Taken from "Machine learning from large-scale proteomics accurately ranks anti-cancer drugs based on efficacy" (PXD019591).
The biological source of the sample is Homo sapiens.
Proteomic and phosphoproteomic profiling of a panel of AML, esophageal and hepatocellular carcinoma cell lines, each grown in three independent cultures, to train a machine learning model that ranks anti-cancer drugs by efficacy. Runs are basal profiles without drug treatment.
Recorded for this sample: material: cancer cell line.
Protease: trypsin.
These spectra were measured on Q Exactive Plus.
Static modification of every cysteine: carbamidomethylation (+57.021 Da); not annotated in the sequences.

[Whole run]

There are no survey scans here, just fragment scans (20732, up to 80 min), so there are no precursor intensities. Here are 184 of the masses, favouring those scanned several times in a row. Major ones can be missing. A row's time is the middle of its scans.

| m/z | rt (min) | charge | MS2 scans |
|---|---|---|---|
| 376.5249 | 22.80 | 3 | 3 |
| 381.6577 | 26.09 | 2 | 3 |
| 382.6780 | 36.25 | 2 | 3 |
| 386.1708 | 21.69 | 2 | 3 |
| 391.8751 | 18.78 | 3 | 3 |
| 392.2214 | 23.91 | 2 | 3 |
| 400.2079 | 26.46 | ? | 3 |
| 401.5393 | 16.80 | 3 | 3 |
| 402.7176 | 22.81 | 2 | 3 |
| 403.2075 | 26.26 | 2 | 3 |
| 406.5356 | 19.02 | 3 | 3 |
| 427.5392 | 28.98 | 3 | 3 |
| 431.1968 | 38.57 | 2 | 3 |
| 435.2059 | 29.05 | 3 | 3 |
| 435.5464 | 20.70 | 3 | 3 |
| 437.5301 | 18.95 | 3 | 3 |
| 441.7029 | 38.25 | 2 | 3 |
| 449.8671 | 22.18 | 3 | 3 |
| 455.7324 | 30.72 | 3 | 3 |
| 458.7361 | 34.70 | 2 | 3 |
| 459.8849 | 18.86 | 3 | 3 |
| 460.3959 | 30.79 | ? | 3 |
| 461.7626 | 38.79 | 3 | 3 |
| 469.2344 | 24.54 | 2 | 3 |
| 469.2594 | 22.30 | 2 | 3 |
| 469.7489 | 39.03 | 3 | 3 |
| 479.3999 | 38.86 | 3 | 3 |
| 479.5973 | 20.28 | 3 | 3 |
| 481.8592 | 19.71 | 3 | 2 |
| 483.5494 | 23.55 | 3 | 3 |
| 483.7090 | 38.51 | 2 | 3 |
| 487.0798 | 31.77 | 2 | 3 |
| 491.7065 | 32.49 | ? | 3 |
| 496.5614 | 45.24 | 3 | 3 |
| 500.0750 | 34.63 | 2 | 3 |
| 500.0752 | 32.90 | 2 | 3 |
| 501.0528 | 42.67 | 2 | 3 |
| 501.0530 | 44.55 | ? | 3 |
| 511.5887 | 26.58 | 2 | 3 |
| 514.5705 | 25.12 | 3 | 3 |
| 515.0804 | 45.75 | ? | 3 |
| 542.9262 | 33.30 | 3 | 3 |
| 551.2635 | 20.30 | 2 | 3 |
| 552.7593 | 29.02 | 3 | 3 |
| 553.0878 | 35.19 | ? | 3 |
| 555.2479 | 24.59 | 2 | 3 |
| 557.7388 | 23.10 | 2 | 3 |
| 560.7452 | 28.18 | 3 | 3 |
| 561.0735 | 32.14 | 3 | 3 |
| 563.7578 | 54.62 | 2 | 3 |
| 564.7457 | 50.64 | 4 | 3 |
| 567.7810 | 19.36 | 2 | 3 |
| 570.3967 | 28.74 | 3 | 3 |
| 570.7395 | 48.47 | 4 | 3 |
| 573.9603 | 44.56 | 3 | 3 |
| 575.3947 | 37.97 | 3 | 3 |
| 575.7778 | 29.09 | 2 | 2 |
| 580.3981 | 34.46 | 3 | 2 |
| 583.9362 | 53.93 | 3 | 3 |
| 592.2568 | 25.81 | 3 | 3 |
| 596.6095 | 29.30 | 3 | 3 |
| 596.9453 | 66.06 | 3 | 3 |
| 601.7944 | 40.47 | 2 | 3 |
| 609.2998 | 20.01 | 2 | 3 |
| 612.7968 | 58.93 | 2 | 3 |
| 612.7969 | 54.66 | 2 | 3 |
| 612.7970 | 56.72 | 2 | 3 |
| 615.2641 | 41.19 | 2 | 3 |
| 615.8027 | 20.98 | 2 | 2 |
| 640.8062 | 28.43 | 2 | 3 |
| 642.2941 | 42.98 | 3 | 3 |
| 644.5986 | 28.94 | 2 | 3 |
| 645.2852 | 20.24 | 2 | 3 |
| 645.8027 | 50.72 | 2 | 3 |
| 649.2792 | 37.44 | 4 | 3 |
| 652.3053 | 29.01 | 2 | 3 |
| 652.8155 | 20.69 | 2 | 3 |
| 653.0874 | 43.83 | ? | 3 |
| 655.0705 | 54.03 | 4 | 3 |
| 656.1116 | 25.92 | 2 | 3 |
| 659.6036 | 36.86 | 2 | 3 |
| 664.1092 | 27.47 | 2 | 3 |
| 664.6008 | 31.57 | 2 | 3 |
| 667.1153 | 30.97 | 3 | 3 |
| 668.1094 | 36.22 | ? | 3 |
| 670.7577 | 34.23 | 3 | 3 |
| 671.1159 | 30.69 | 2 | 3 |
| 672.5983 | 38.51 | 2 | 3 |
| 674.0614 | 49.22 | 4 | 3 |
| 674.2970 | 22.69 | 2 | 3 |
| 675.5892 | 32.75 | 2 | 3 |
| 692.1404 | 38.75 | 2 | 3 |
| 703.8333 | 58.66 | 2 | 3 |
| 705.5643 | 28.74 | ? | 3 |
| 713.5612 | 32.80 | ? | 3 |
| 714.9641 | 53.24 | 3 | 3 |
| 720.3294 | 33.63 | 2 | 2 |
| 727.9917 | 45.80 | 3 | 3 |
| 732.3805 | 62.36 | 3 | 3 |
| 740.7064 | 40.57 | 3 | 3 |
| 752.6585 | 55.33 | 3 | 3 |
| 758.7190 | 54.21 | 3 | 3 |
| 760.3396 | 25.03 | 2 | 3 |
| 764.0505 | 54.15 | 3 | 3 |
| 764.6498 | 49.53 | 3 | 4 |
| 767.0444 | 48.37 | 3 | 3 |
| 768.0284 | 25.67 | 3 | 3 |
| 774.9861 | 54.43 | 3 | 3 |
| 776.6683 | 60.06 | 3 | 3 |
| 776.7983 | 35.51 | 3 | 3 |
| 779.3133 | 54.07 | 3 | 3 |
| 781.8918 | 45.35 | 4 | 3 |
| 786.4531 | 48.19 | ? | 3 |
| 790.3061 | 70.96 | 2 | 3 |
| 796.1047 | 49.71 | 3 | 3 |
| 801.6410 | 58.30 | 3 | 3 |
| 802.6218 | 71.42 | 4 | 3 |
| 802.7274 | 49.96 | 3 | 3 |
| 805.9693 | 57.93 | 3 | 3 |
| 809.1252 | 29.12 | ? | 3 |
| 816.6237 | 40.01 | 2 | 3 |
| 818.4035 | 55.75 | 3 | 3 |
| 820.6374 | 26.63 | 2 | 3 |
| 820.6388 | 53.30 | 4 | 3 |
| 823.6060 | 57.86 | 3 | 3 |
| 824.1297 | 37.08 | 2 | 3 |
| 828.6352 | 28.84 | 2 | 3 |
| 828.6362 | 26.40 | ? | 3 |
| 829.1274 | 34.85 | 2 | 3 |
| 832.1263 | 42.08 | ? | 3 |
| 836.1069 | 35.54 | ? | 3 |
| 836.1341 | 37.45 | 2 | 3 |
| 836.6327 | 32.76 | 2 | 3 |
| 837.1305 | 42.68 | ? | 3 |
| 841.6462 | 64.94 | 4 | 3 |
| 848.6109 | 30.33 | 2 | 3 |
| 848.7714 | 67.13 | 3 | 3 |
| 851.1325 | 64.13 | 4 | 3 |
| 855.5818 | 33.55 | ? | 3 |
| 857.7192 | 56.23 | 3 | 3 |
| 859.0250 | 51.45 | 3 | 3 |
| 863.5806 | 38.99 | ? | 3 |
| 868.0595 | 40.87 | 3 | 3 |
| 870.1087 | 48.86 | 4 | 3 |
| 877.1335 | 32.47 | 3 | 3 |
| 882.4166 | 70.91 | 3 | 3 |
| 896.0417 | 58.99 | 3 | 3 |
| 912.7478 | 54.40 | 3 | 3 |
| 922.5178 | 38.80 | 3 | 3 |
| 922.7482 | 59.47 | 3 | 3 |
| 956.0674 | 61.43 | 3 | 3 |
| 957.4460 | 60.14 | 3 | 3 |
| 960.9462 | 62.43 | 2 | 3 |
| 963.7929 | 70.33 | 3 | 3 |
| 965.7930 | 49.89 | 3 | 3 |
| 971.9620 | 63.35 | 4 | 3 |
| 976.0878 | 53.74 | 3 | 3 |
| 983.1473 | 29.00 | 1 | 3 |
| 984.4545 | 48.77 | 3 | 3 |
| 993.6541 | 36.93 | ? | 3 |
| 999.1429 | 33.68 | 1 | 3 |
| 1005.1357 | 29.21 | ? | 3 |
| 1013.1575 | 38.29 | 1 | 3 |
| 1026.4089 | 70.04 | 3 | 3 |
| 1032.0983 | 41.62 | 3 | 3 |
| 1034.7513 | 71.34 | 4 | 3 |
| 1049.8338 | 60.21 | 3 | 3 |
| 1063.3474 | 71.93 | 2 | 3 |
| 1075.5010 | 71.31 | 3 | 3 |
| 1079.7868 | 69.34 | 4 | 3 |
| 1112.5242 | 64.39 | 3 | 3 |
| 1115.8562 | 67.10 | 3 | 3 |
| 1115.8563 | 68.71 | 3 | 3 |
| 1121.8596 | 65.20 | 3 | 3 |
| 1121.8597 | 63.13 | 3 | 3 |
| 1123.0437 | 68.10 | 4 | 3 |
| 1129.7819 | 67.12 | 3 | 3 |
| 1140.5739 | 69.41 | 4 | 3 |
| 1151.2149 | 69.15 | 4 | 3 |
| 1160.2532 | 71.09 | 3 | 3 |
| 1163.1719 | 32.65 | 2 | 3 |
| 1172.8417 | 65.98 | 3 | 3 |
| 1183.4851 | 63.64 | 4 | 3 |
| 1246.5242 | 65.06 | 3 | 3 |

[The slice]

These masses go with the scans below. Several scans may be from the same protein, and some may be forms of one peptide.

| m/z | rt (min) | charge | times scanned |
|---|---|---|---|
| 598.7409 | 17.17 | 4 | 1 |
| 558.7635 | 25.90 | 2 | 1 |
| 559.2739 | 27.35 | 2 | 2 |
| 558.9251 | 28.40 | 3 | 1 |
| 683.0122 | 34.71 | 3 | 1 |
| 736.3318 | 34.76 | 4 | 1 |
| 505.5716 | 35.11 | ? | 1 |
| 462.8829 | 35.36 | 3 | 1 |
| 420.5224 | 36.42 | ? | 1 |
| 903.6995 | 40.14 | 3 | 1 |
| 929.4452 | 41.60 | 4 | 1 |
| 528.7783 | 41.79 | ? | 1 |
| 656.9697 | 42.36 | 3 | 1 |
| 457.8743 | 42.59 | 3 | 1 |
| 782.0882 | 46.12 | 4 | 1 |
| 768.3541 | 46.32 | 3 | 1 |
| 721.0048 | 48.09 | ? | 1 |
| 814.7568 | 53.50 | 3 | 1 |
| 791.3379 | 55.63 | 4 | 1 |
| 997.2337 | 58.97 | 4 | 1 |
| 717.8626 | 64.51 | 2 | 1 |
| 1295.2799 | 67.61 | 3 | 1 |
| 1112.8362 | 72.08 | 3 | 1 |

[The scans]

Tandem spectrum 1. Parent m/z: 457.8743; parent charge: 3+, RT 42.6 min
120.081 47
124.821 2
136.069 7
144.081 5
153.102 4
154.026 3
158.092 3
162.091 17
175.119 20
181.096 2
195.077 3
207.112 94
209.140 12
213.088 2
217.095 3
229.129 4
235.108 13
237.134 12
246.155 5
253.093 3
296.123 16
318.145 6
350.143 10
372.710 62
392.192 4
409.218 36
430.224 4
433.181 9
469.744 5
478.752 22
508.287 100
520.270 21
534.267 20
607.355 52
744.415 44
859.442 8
Fragment ions: 120.08 Imm-F | 158.09 y1-NH3 | 175.12 y1 | 207.11 a2 | 209.14 internal HV-CO | 213.09 internal PD | 217.10 b2-H2O | 229.13 y2-NH3 | 235.11 b2 | 237.13 internal HV | 246.16 y2 | 253.09 internal DH | 318.15 b3-H3PO4 | 350.14 internal PDH | 372.71 y6++ | 392.19 y3-NH3 | 409.22 y3 | 430.22 y7++ | 469.74 y8-H2O++ | 478.75 y8++ | 508.29 y4 | 520.27 y9-H3PO4++ | 607.36 y5 | 744.42 y6 | 859.44 y7
Sequence: SFT[+79.9663]PDHVVYAR, high
Protein: Caveolae-associated protein 1 (CAVIN1, Q6NZI2)

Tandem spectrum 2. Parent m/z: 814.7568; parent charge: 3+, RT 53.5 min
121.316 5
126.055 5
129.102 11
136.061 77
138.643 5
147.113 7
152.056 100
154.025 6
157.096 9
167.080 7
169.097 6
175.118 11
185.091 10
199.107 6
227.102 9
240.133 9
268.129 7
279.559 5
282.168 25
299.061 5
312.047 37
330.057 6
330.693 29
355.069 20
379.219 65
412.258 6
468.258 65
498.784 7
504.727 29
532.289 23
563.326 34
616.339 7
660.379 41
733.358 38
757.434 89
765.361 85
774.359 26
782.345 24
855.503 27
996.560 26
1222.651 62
Fragment ions: 167.08 b2-H3PO4 | 169.10 internal PA | 175.12 y1 | 199.11 internal PT | 227.10 internal PE | 240.13 internal PAA | 268.13 b3-H3PO4 | 282.17 y5++ | 330.69 y6++ | 379.22 y7++ | 498.78 y10++ | 504.73 b9++ | 563.33 y5 | 660.38 y6 | 757.43 y7 | 996.56 y10 | 1222.65 y12
Sequence: S[+79.9663]PTPPPTLHLVPEPAAPPPPPPR, low; or SPT[+79.9663]PPPTLHLVPEPAAPPPPPPR, very low; or SPTPPPT[+79.9663]LHLVPEPAAPPPPPPR, very low
Protein: BRD4-interacting chromatin-remodeling complex-associated protein (BICRA, Q9NZM4)

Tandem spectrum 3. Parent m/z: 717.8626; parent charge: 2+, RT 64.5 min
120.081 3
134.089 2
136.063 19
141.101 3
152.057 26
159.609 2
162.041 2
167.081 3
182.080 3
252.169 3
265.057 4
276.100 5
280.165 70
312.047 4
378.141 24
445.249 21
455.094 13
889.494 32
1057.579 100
Fragment ions: 120.08 Imm-F | 167.08 b2-H3PO4 | 182.08 y1 | 265.06 b2 | 280.17 b3-H3PO4 | 378.14 b3 | 445.25 y7++ | 889.49 y7 | 1057.58 y9
Sequence: S[+79.9663]PLPAPPRPFLY, medium
Protein: Isoform 2 of Synaptopodin (SYNPO, Q8N3V7-2), if the peptide is right

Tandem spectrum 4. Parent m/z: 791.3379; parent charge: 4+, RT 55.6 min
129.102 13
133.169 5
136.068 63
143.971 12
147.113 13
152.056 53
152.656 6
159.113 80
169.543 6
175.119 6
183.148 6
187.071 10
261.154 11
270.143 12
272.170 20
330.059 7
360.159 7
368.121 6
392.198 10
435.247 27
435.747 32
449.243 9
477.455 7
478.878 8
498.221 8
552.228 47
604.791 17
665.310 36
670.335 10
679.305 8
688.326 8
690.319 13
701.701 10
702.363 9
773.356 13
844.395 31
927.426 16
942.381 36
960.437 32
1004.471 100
Fragment ions: 129.10 y1-H2O | 147.11 y1 | 159.11 a2 | 261.15 y3 | 270.14 b3-H3PO4 | 368.12 b3 | 392.20 y4 | 552.23 y5 | 665.31 y6 | 1004.47 y18++
Sequence: SVT[+79.9663]PDSLGHT[+79.9663]PPARGEEELSNYICMGGK, very low; or S[+79.9663]VTPDSLGHT[+79.9663]PPARGEEELSNYICMGGK, very low; or SVT[+79.9663]PDS[+79.9663]LGHTPPARGEEELSNYICMGGK, very low; or S[+79.9663]VTPDS[+79.9663]LGHTPPARGEEELSNYICMGGK, very low
Protein: Insulin receptor substrate 1 (IRS1, P35568), if the peptide is right

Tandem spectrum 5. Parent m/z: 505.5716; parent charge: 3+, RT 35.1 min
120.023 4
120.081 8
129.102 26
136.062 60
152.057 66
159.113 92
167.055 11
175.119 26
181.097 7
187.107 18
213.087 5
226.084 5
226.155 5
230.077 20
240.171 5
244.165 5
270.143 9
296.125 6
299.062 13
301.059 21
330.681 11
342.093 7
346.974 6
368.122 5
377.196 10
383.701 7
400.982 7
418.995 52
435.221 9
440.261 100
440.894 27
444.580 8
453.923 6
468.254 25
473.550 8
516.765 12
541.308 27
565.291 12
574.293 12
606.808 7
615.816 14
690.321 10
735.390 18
Fragment ions: 159.11 a2 | 175.12 y1 | 187.11 b2 | 213.09 internal PD | 270.14 b3-H3PO4 | 330.68 y6-H2O++ | 368.12 b3 | 440.26 y4 | 468.25 y9++ | 516.77 y10-H2O++ | 541.31 y5 | 565.29 y11-H2O++ | 574.29 y11++ | 615.82 y12-H3PO4++ | 735.39 y7
Sequence: SVT[+79.9663]PDSLGHTPPAR, fairly high
Protein: Insulin receptor substrate 1 (IRS1, P35568)

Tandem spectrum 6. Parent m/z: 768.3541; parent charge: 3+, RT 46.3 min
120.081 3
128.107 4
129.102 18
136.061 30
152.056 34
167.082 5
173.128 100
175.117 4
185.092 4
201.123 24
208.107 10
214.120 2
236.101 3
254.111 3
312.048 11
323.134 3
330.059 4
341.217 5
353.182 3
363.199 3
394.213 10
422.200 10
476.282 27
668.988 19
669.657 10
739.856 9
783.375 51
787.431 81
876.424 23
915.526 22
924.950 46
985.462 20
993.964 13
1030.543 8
Fragment ions: 167.08 internal PS-H2O | 173.13 a2 | 175.12 y1 | 185.09 internal PS | 201.12 b2 | 363.20 y3 | 394.21 y7++ | 476.28 y4 | 739.86 y13++ | 783.38 y14++ | 787.43 y7 | 876.42 y16++ | 915.53 y8 | 924.95 y17++ | 1030.54 y9
Sequence: SISS[+79.9663]PSVSSETMDKPVDLSTR, medium; or SIS[+79.9663]SPSVSSETMDKPVDLSTR, very low
Protein: E3 SUMO-protein ligase RanBP2 (RANBP2, P49792)

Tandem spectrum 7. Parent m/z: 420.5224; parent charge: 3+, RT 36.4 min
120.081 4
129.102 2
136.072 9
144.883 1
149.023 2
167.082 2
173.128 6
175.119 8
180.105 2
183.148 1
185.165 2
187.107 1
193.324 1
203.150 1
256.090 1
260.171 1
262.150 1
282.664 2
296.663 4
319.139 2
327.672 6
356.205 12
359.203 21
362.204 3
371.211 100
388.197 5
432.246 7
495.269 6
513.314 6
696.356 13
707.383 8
Fragment ions: 175.12 y1 | 180.11 y3++ | 262.15 y2 | 359.20 y3
Sequence: S[+79.9663]LSRS[+79.9663]PLPSR, low; or SLS[+79.9663]RS[+79.9663]PLPSR, very low; or S[+79.9663]LS[+79.9663]RSPLPSR, very low
Protein: Cyclin-dependent kinase 12 (CDK12, Q9NYV4)

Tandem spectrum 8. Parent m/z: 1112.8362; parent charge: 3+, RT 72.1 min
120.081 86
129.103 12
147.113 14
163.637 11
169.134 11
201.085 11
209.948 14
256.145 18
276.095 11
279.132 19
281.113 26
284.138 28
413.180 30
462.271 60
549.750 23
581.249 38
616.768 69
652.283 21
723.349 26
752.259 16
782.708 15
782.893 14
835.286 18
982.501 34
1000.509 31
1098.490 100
Fragment ions: 120.08 Imm-F | 129.10 y1-H2O | 147.11 y1 | 201.09 internal EA | 256.15 internal PW-CO | 284.14 internal PW | 413.18 internal PWE | 462.27 y4 | 549.75 y10++ | 1000.51 y10-H3PO4 | 1098.49 y10
Sequence: AASGEDSTEEALAAAAAPWEGGPVPGVDTS[+79.9663]PFAK, low; or AASGEDSTEEALAAAAAPWEGGPVPGVDT[+79.9663]SPFAK, very low
Protein: WASH complex subunit 2C (WASHC2C, Q9Y4E1), if the peptide is right

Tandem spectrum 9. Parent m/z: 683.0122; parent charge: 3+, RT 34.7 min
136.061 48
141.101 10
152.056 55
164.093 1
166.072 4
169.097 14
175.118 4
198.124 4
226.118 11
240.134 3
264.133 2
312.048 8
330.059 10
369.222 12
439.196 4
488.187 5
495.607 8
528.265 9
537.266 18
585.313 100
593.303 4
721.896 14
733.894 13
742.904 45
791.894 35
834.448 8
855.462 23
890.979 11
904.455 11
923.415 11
Fragment ions: 141.10 a2 | 169.10 b2 | 175.12 y1 | 240.13 b3 | 742.90 y13-H3PO4++ | 791.89 y13++ | 855.46 y15-H3PO4++ | 890.98 y16-H3PO4++ | 904.46 y15++
Sequence: APAPQPPSLPDRS[+79.9663]PRPQR, low; or APAPQPPS[+79.9663]LPDRSPRPQR, very low
Protein: Isoform 2 of Synaptopodin (SYNPO, Q8N3V7-2) (or a close relative), if the peptide is right

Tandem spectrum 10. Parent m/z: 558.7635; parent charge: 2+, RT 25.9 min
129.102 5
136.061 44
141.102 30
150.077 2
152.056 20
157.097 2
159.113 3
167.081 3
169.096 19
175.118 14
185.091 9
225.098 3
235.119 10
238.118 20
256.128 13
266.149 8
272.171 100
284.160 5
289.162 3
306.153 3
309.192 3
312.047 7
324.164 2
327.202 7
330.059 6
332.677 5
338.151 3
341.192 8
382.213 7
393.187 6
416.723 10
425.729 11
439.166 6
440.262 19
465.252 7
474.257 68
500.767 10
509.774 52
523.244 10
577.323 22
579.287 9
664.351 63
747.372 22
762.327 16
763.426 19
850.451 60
Fragment ions: 141.10 a2 | 157.10 internal PS-CO | 167.08 internal PS-H2O | 169.10 b2 | 175.12 y1 | 185.09 internal PS | 225.10 internal SH | 238.12 b3-H2O | 256.13 b3 | 266.15 internal PSV-H2O | 272.17 y2 | 284.16 internal PSV | 289.16 y5-H3PO4++ | 306.15 internal VSH-H2O | 324.16 internal VSH | 332.68 y6-H3PO4++ | 338.15 y5++ | 341.19 y3-H3PO4 | 382.21 y7-H3PO4++ | 425.73 y8-H3PO4++ | 439.17 y3 | 440.26 y4-H3PO4 | 474.26 y9-H3PO4++ | 509.77 prec-H3PO4++ | 523.24 y9++ | 577.32 y5-H3PO4 | 579.29 b6 | 664.35 y6-H3PO4 | 747.37 b8-H3PO4 | 762.33 y6 | 850.45 y8-H3PO4
Sequence: APSVSHVS[+79.9663]PR, high
Protein: ATR-interacting protein (ATRIP, Q8WXE1)

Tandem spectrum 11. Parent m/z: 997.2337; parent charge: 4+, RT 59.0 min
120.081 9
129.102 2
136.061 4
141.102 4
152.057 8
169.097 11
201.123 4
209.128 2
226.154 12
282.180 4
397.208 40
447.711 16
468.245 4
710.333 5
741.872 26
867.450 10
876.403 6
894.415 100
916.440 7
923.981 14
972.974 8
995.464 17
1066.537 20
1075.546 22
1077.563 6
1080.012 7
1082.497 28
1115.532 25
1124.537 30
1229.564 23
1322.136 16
Fragment ions: 120.08 Imm-F | 129.10 y1-H2O | 141.10 internal AP-CO | 169.10 internal AP | 201.12 internal SL | 209.13 b2-NH3 | 226.15 b2 | 282.18 internal PAI | 397.21 internal PAID | 447.71 y9++ | 710.33 y7 | 867.45 b19-H3PO4++ | 876.40 y9-H2O | 894.42 y9 | 916.44 b19++ | 923.98 b20-H3PO4++ | 972.97 b20++ | 995.46 y10 | 1075.55 b23-H3PO4++ | 1077.56 b11-H3PO4 | 1080.01 b22-H2O++ | 1082.50 y11 | 1115.53 b23-H2O++ | 1124.54 b23++ | 1229.56 y12
Sequence: KPHTSLTTAAS[+79.9663]PVSTSAGGIMTAPAIDIFSTPSSSNSTSK, low; or KPHTS[+79.9663]LTTAASPVSTSAGGIMTAPAIDIFSTPSSSNSTSK, very low; or KPHT[+79.9663]SLTTAASPVSTSAGGIMTAPAIDIFSTPSSSNSTSK, very low; or KPHTSLTTAASPVSTS[+79.9663]AGGIMTAPAIDIFSTPSSSNSTSK, very low
Protein: Phosphatidylinositol-binding clathrin assembly protein (PICALM, Q13492), if the peptide is right

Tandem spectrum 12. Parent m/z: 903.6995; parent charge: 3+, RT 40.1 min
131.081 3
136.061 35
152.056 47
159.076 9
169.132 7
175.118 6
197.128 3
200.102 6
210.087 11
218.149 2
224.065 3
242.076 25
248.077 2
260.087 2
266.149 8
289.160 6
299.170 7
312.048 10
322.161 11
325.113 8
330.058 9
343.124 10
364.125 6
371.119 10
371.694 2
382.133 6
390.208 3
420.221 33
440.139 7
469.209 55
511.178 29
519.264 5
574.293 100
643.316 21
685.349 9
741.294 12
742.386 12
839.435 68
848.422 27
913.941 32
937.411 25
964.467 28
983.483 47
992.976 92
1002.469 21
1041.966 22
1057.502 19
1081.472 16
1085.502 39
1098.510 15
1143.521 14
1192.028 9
Fragment ions: 131.08 a2 | 159.08 b2 | 169.13 internal PV-CO | 175.12 y1 | 197.13 internal PV | 242.08 internal DGS-H2O | 260.09 internal DGS | 289.16 y2 | 322.16 y6-H3PO4++ | 343.12 b4-H3PO4 | 364.13 internal PVS[+79.9663] | 371.69 y7-H3PO4++ | 390.21 y3 | 420.22 y8-H3PO4++ | 469.21 y8++ | 574.29 y5 | 643.32 y6-H3PO4 | 741.29 y6 | 742.39 y7-H3PO4 | 839.44 y8-H3PO4 | 848.42 y17-H3PO4++ | 913.94 y18-H3PO4++ | 937.41 y8 | 964.47 y19-H3PO4++ | 983.48 y10-H3PO4 | 992.98 y20-H3PO4++ | 1041.97 y20++ | 1057.50 y21-H3PO4++ | 1081.47 y10 | 1098.51 y11-H3PO4 | 1143.52 y23-H3PO4++
Sequence: ASS[+79.9663]DGEGTMSRPASVDGSPVS[+79.9663]PSTNR, fairly high
Protein: Insulin receptor substrate 1 (IRS1, P35568)

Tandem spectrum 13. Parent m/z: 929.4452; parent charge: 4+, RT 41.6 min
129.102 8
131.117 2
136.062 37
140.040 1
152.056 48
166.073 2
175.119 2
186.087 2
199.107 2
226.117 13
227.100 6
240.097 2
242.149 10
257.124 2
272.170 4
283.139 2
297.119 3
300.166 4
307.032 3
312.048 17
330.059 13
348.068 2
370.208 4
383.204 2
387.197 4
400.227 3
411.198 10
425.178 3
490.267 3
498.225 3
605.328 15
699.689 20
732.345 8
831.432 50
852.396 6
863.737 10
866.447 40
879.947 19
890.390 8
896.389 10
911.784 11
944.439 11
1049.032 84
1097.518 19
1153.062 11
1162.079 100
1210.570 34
Fragment ions: 175.12 y1 | 186.09 internal GAG | 226.12 internal PGA | 242.15 b2 | 257.12 internal QGA | 283.14 internal PQG | 370.21 b3 | 383.20 y3-NH3 | 400.23 y3 | 411.20 internal PQGQ | 490.27 y8++ | 732.35 y19+++ | 866.45 y7 | 944.44 y25+++ | 1049.03 y19-H3PO4++ | 1162.08 y21-H3PO4++
Sequence: LQQGAGLESPQGQPEPGAAS[+79.9663]PQRQQDLHLESPQR, fairly high
Protein: Coiled-coil domain-containing protein 86 (CCDC86, Q9H6F5)

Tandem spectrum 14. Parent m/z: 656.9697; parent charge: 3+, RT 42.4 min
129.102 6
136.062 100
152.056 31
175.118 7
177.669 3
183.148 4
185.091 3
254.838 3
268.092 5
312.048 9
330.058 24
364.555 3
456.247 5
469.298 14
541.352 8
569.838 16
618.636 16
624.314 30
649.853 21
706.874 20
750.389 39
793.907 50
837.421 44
Fragment ions: 175.12 y1 | 469.30 y8++ | 541.35 y4 | 569.84 y10++ | 624.31 prec-H3PO4+++ | 649.85 y11++ | 706.87 y12++ | 750.39 y13++ | 793.91 y14++ | 837.42 y15++
Sequence: S[+79.9663]QSSSNCSNPISVPLRR, high
Protein: Insulin receptor substrate 1 (IRS1, P35568)

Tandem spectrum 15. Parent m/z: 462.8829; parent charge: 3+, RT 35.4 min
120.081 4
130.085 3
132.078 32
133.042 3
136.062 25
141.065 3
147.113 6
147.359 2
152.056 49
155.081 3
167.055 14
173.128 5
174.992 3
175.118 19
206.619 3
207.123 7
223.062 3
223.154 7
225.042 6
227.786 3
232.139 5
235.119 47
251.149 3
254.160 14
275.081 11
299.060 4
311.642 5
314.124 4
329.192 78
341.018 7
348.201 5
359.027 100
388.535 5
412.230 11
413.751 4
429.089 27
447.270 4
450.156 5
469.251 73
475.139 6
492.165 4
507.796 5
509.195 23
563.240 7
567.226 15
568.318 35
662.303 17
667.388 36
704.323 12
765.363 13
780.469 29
Fragment ions: 133.04 Imm-C(cam) | 155.08 internal PG | 175.12 y1 | 206.62 y4-H3PO4++ | 207.12 internal PH-CO | 223.15 internal HI-CO | 232.14 y2 | 235.12 internal PH | 251.15 internal HI | 275.08 b2 | 311.64 b5++ | 329.19 y3 | 348.20 internal PHI | 412.23 y4-H3PO4 | 447.27 internal PHIV | 469.25 y5-H3PO4 | 492.17 b4-NH3 | 507.80 y10-H3PO4++ | 509.20 b4 | 567.23 y5 | 568.32 y6-H3PO4 | 667.39 y7-H3PO4 | 704.32 b6-NH3 | 765.36 y7 | 780.47 y8-H3PO4
Sequence: NCPHIVVGT[+79.9663]PGR, high
Protein: Spliceosome RNA helicase DDX39B (DDX39B, Q13838)

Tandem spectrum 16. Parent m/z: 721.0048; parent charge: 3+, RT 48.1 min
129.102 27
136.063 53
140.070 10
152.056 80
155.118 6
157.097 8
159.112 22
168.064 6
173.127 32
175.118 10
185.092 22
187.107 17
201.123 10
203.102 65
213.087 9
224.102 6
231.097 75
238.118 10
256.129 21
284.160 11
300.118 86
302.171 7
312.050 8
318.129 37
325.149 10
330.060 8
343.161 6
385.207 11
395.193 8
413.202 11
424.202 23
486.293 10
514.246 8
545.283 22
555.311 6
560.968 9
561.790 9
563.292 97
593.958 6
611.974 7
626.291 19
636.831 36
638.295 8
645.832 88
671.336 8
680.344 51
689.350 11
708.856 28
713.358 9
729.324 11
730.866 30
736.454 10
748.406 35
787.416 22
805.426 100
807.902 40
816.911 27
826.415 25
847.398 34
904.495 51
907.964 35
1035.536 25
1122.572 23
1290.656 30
Fragment ions: 129.10 internal VG-CO | 157.10 internal VG | 173.13 internal SI-CO | 175.12 y1 | 201.12 internal SI | 203.10 a2 | 213.09 b2-H2O | 231.10 b2 | 238.12 internal PAS-H2O | 256.13 internal PAS | 284.16 internal SIT-H2O | 300.12 b3-H2O | 302.17 internal SIT | 318.13 b3 | 413.20 b4-H2O | 514.25 b5-H2O | 545.28 y5-H2O | 561.79 y11++ | 563.29 y5 | 636.83 y13-H2O++ | 645.83 y13++ | 680.34 y14-H3PO4++ | 730.87 y15-H3PO4++ | 748.41 y7 | 787.42 y8-H2O | 805.43 y8 | 816.91 y17-H3PO4++ | 904.50 y9 | 1035.54 y10 | 1122.57 y11 | 1290.66 y13
Sequence: TESITATS[+79.9663]PASMVGGKPGSFR, high
Protein: Insulin receptor substrate 1 (IRS1, P35568)

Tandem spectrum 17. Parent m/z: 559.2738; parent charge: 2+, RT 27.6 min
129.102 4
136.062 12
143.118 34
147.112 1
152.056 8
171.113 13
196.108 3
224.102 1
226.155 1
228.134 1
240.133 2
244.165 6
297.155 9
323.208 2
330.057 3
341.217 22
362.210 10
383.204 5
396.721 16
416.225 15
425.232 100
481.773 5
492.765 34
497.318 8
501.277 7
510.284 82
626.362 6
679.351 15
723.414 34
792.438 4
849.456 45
Fragment ions: 129.10 y1-H2O | 143.12 a2 | 147.11 y1 | 171.11 b2 | 226.16 y2-H2O | 228.13 b3 | 244.17 y2 | 297.16 b4-H3PO4 | 323.21 y3-H2O | 341.22 y3 | 362.21 y6++ | 383.20 internal PER | 396.72 y7-H3PO4++ | 425.23 y8-H3PO4++ | 481.77 y9-H3PO4++ | 497.32 y4 | 510.28 prec-H3PO4++ | 626.36 y5 | 679.35 b7-H3PO4 | 723.41 y6 | 792.44 y7-H3PO4 | 849.46 y8-H3PO4
Sequence: GLGS[+79.9663]PERPPK, high
Protein: Coiled-coil domain-containing protein 86 (CCDC86, Q9H6F5)

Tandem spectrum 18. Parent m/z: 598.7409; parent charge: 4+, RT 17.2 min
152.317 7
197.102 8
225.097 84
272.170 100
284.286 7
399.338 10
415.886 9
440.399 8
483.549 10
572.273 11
Fragment ions: 197.10 a2 | 225.10 b2 | 272.17 y2 | 572.27 y6-H3PO4
Sequence: SHSDASVGSHSSTESEHGSSS[+79.9663]PR, low
Protein: Dynamin-binding protein (DNMBP, Q6XZF7), if the peptide is right

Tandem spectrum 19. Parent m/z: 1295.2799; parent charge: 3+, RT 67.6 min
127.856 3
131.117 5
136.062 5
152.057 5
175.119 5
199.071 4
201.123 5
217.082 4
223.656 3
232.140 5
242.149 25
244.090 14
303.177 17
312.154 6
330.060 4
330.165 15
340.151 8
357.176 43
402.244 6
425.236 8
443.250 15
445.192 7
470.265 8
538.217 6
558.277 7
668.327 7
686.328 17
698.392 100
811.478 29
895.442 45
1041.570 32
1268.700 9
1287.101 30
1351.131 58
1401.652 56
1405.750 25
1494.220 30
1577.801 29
Fragment ions: 175.12 y1 | 199.07 internal SE-H2O | 201.12 internal IS | 217.08 internal SE | 232.14 y2 | 242.15 b2 | 244.09 internal QD | 303.18 y3 | 312.15 internal ISE-H2O | 330.17 internal ISE | 340.15 b3-NH3 | 357.18 b3 | 402.24 y4 | 443.25 internal ISEL | 445.19 internal DISE | 470.27 b4 | 668.33 b6-H2O | 686.33 b6 | 698.39 y7 | 811.48 y8 | 895.44 y17++ | 1041.57 y10 | 1268.70 y12 | 1405.75 y13 | 1494.22 y30-H3PO4++ | 1577.80 y15
Sequence: LQDISELLATGAGLSES[+79.9663]EAEPDGDHNITELPQAVAGR, very low; or LQDISELLATGAGLS[+79.9663]ESEAEPDGDHNITELPQAVAGR, very low; or LQDISELLAT[+79.9663]GAGLSESEAEPDGDHNITELPQAVAGR, very low
Protein: Suppressor of SWI4 1 homolog (PPAN, Q9NQ55)

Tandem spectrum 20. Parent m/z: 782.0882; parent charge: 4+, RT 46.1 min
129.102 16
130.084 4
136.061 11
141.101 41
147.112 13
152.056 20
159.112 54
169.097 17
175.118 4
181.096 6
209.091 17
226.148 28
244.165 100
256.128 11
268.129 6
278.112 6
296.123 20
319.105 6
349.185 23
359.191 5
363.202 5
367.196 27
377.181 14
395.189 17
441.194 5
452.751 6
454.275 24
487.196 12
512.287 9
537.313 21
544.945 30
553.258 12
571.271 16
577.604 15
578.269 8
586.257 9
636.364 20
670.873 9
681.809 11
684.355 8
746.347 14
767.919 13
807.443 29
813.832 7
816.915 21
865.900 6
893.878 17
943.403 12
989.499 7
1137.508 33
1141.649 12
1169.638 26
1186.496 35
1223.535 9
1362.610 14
Fragment ions: 129.10 y1-H2O | 130.08 y1-NH3 | 147.11 y1 | 209.09 b2-H2O | 244.17 y2 | 256.13 internal PAS | 296.12 b3-H3PO4 | 319.11 internal ASC | 359.19 y3 | 395.19 b4-H3PO4 | 441.19 internal LPDD | 487.20 internal PASCA | 553.26 y5-H2O | 571.27 y5 | 684.36 y6 | 989.50 y9
Sequence: EPS[+79.9663]VPASCAVSATYERSPS[+79.9663]PAHLPDDPK, very low; or EPS[+79.9663]VPASCAVSATYERS[+79.9663]PSPAHLPDDPK, very low; or EPSVPAS[+79.9663]CAVSATYERSPS[+79.9663]PAHLPDDPK, very low; or EPSVPAS[+79.9663]CAVSATYERS[+79.9663]PSPAHLPDDPK, very low
Protein: La-related protein 4B (LARP4B, Q92615), if the peptide is right

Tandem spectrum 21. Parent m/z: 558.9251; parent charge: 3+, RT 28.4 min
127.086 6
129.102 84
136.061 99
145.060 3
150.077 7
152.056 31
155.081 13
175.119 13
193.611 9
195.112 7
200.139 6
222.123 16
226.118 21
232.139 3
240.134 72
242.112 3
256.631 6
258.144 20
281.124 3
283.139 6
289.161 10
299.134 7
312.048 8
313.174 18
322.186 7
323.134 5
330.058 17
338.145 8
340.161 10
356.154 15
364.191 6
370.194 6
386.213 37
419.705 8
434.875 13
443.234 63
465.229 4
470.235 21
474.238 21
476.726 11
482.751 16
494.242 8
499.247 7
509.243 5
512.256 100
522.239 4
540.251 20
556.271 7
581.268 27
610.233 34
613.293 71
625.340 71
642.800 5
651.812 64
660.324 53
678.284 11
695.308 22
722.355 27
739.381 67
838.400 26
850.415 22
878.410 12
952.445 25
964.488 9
Fragment ions: 127.09 internal PG-CO | 145.06 internal GS | 155.08 internal PG | 175.12 y1 | 193.61 y4++ | 222.12 y5++ | 226.12 internal PQ | 232.14 y2 | 240.13 b2-H2O | 242.11 internal PGS | 256.63 y6-H3PO4++ | 258.14 b2 | 283.14 internal GPQ | 289.16 y3 | 299.13 internal PGSG | 313.17 y7-H3PO4++ | 340.16 internal PQN | 356.15 internal PGSGG | 370.19 y8-H3PO4++ | 386.21 y4 | 419.71 b9++ | 443.23 y5 | 476.73 b10++ | 482.75 y10-H3PO4++ | 499.25 b5 | 512.26 y6-H3PO4 | 556.27 b6 | 610.23 y6 | 613.29 b7 | 625.34 y7-H3PO4 | 660.32 y15-H3PO4++ | 739.38 y8-H3PO4 | 838.40 b9 | 952.45 b10 | 964.49 y10-H3PO4
Sequence: KEPGSGGPQNLS[+79.9663]GPGGR, high
Protein: Nonsense-mediated mRNA decay factor SMG9 (SMG9, Q9H0W8)

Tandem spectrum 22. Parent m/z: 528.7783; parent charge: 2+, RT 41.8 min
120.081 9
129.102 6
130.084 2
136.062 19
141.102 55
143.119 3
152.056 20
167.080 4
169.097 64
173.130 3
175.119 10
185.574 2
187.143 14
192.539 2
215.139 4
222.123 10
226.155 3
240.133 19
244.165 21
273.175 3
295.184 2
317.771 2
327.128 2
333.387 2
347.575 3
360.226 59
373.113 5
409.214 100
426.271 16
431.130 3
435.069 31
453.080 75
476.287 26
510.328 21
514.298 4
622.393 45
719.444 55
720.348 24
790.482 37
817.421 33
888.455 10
Fragment ions: 129.10 y1-H2O | 130.08 y1-NH3 | 141.10 a2 | 169.10 b2 | 222.12 b3-H2O | 226.16 y2-H2O | 240.13 b3 | 244.17 y2 | 360.23 y7-H3PO4++ | 409.21 y7++ | 426.27 y4-H3PO4 | 622.39 y6-H3PO4 | 719.44 y7-H3PO4 | 790.48 y8-H3PO4 | 817.42 y7 | 888.46 y8
Sequence: APAPPVLS[+79.9663]PK, high
Protein: EH domain-binding protein 1 (EHBP1, Q8NDI1)

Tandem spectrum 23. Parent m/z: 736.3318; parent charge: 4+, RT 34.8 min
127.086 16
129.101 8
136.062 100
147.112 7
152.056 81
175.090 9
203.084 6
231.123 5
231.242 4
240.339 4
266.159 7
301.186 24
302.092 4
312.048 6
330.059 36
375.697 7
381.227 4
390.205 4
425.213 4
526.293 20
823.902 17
Fragment ions: no ion series assigned
Sequence: no confident match

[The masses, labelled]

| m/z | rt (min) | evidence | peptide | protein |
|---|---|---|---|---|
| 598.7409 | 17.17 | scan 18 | SHSDASVGSHSSTESEHGSSS[+79.9663]PR (only a guess) | DNMBP, if the peptide is right |
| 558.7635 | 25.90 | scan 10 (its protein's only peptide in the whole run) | APSVSHVS[+79.9663]PR | ATRIP (rests on one peptide) |
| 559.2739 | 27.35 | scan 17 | GLGS[+79.9663]PERPPK | CCDC86 |
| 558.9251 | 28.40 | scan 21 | KEPGSGGPQNLS[+79.9663]GPGGR | SMG9 |
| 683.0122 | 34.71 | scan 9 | APAPQPPSLPDRS[+79.9663]PRPQR (uncertain) | SYNPO (or a close relative), if the peptide is right |
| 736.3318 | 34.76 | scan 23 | unknown | - |
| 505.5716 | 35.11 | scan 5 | SVT[+79.9663]PDSLGHTPPAR | IRS1 |
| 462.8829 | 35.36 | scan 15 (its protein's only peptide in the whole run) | NCPHIVVGT[+79.9663]PGR | DDX39B (rests on one peptide) |
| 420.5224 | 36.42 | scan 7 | S[+79.9663]LSRS[+79.9663]PLPSR (site uncertain) | CDK12 |
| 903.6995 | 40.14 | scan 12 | ASS[+79.9663]DGEGTMSRPASVDGSPVS[+79.9663]PSTNR | IRS1 |
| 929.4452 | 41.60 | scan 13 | LQQGAGLESPQGQPEPGAAS[+79.9663]PQRQQDLHLESPQR | CCDC86 |
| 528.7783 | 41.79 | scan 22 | APAPPVLS[+79.9663]PK | EHBP1 |
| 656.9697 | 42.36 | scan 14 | S[+79.9663]QSSSNCSNPISVPLRR | IRS1 |
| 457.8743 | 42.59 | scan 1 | SFT[+79.9663]PDHVVYAR | CAVIN1 |
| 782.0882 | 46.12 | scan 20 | EPS[+79.9663]VPASCAVSATYERSPS[+79.9663]PAHLPDDPK (only a guess) | LARP4B, if the peptide is right |
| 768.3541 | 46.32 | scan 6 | SISS[+79.9663]PSVSSETMDKPVDLSTR (site uncertain) | RANBP2 |
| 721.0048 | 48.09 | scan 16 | TESITATS[+79.9663]PASMVGGKPGSFR | IRS1 |
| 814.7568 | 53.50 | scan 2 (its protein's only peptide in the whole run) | S[+79.9663]PTPPPTLHLVPEPAAPPPPPPR (site uncertain) | BICRA (rests on one peptide) |
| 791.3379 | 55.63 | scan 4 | SVT[+79.9663]PDSLGHT[+79.9663]PPARGEEELSNYICMGGK (only a guess) | IRS1, if the peptide is right |
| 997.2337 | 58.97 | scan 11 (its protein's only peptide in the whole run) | KPHTSLTTAAS[+79.9663]PVSTSAGGIMTAPAIDIFSTPSSSNSTSK (only a guess) | PICALM, if the peptide is right (rests on one peptide) |
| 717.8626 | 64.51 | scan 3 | S[+79.9663]PLPAPPRPFLY (uncertain) | SYNPO, if the peptide is right |
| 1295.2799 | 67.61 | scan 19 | LQDISELLATGAGLSES[+79.9663]EAEPDGDHNITELPQAVAGR (site uncertain) | PPAN |
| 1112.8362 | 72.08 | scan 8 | AASGEDSTEEALAAAAAPWEGGPVPGVDTS[+79.9663]PFAK (uncertain) | WASHC2C, if the peptide is right |

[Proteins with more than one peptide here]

- Scans 5, 12, 14 and 16: 4 peptides of Insulin receptor substrate 1 (IRS1, P35568). These scans cover residues 270-286, 305-325, 328-353 and 444-457 of its 1242 residues. Scan 4 may belong here too.
- Scans 13 and 17: 2 peptides of Coiled-coil domain-containing protein 86 (CCDC86, Q9H6F5). These scans cover residues 55-64 and 72-105 of its 360 residues.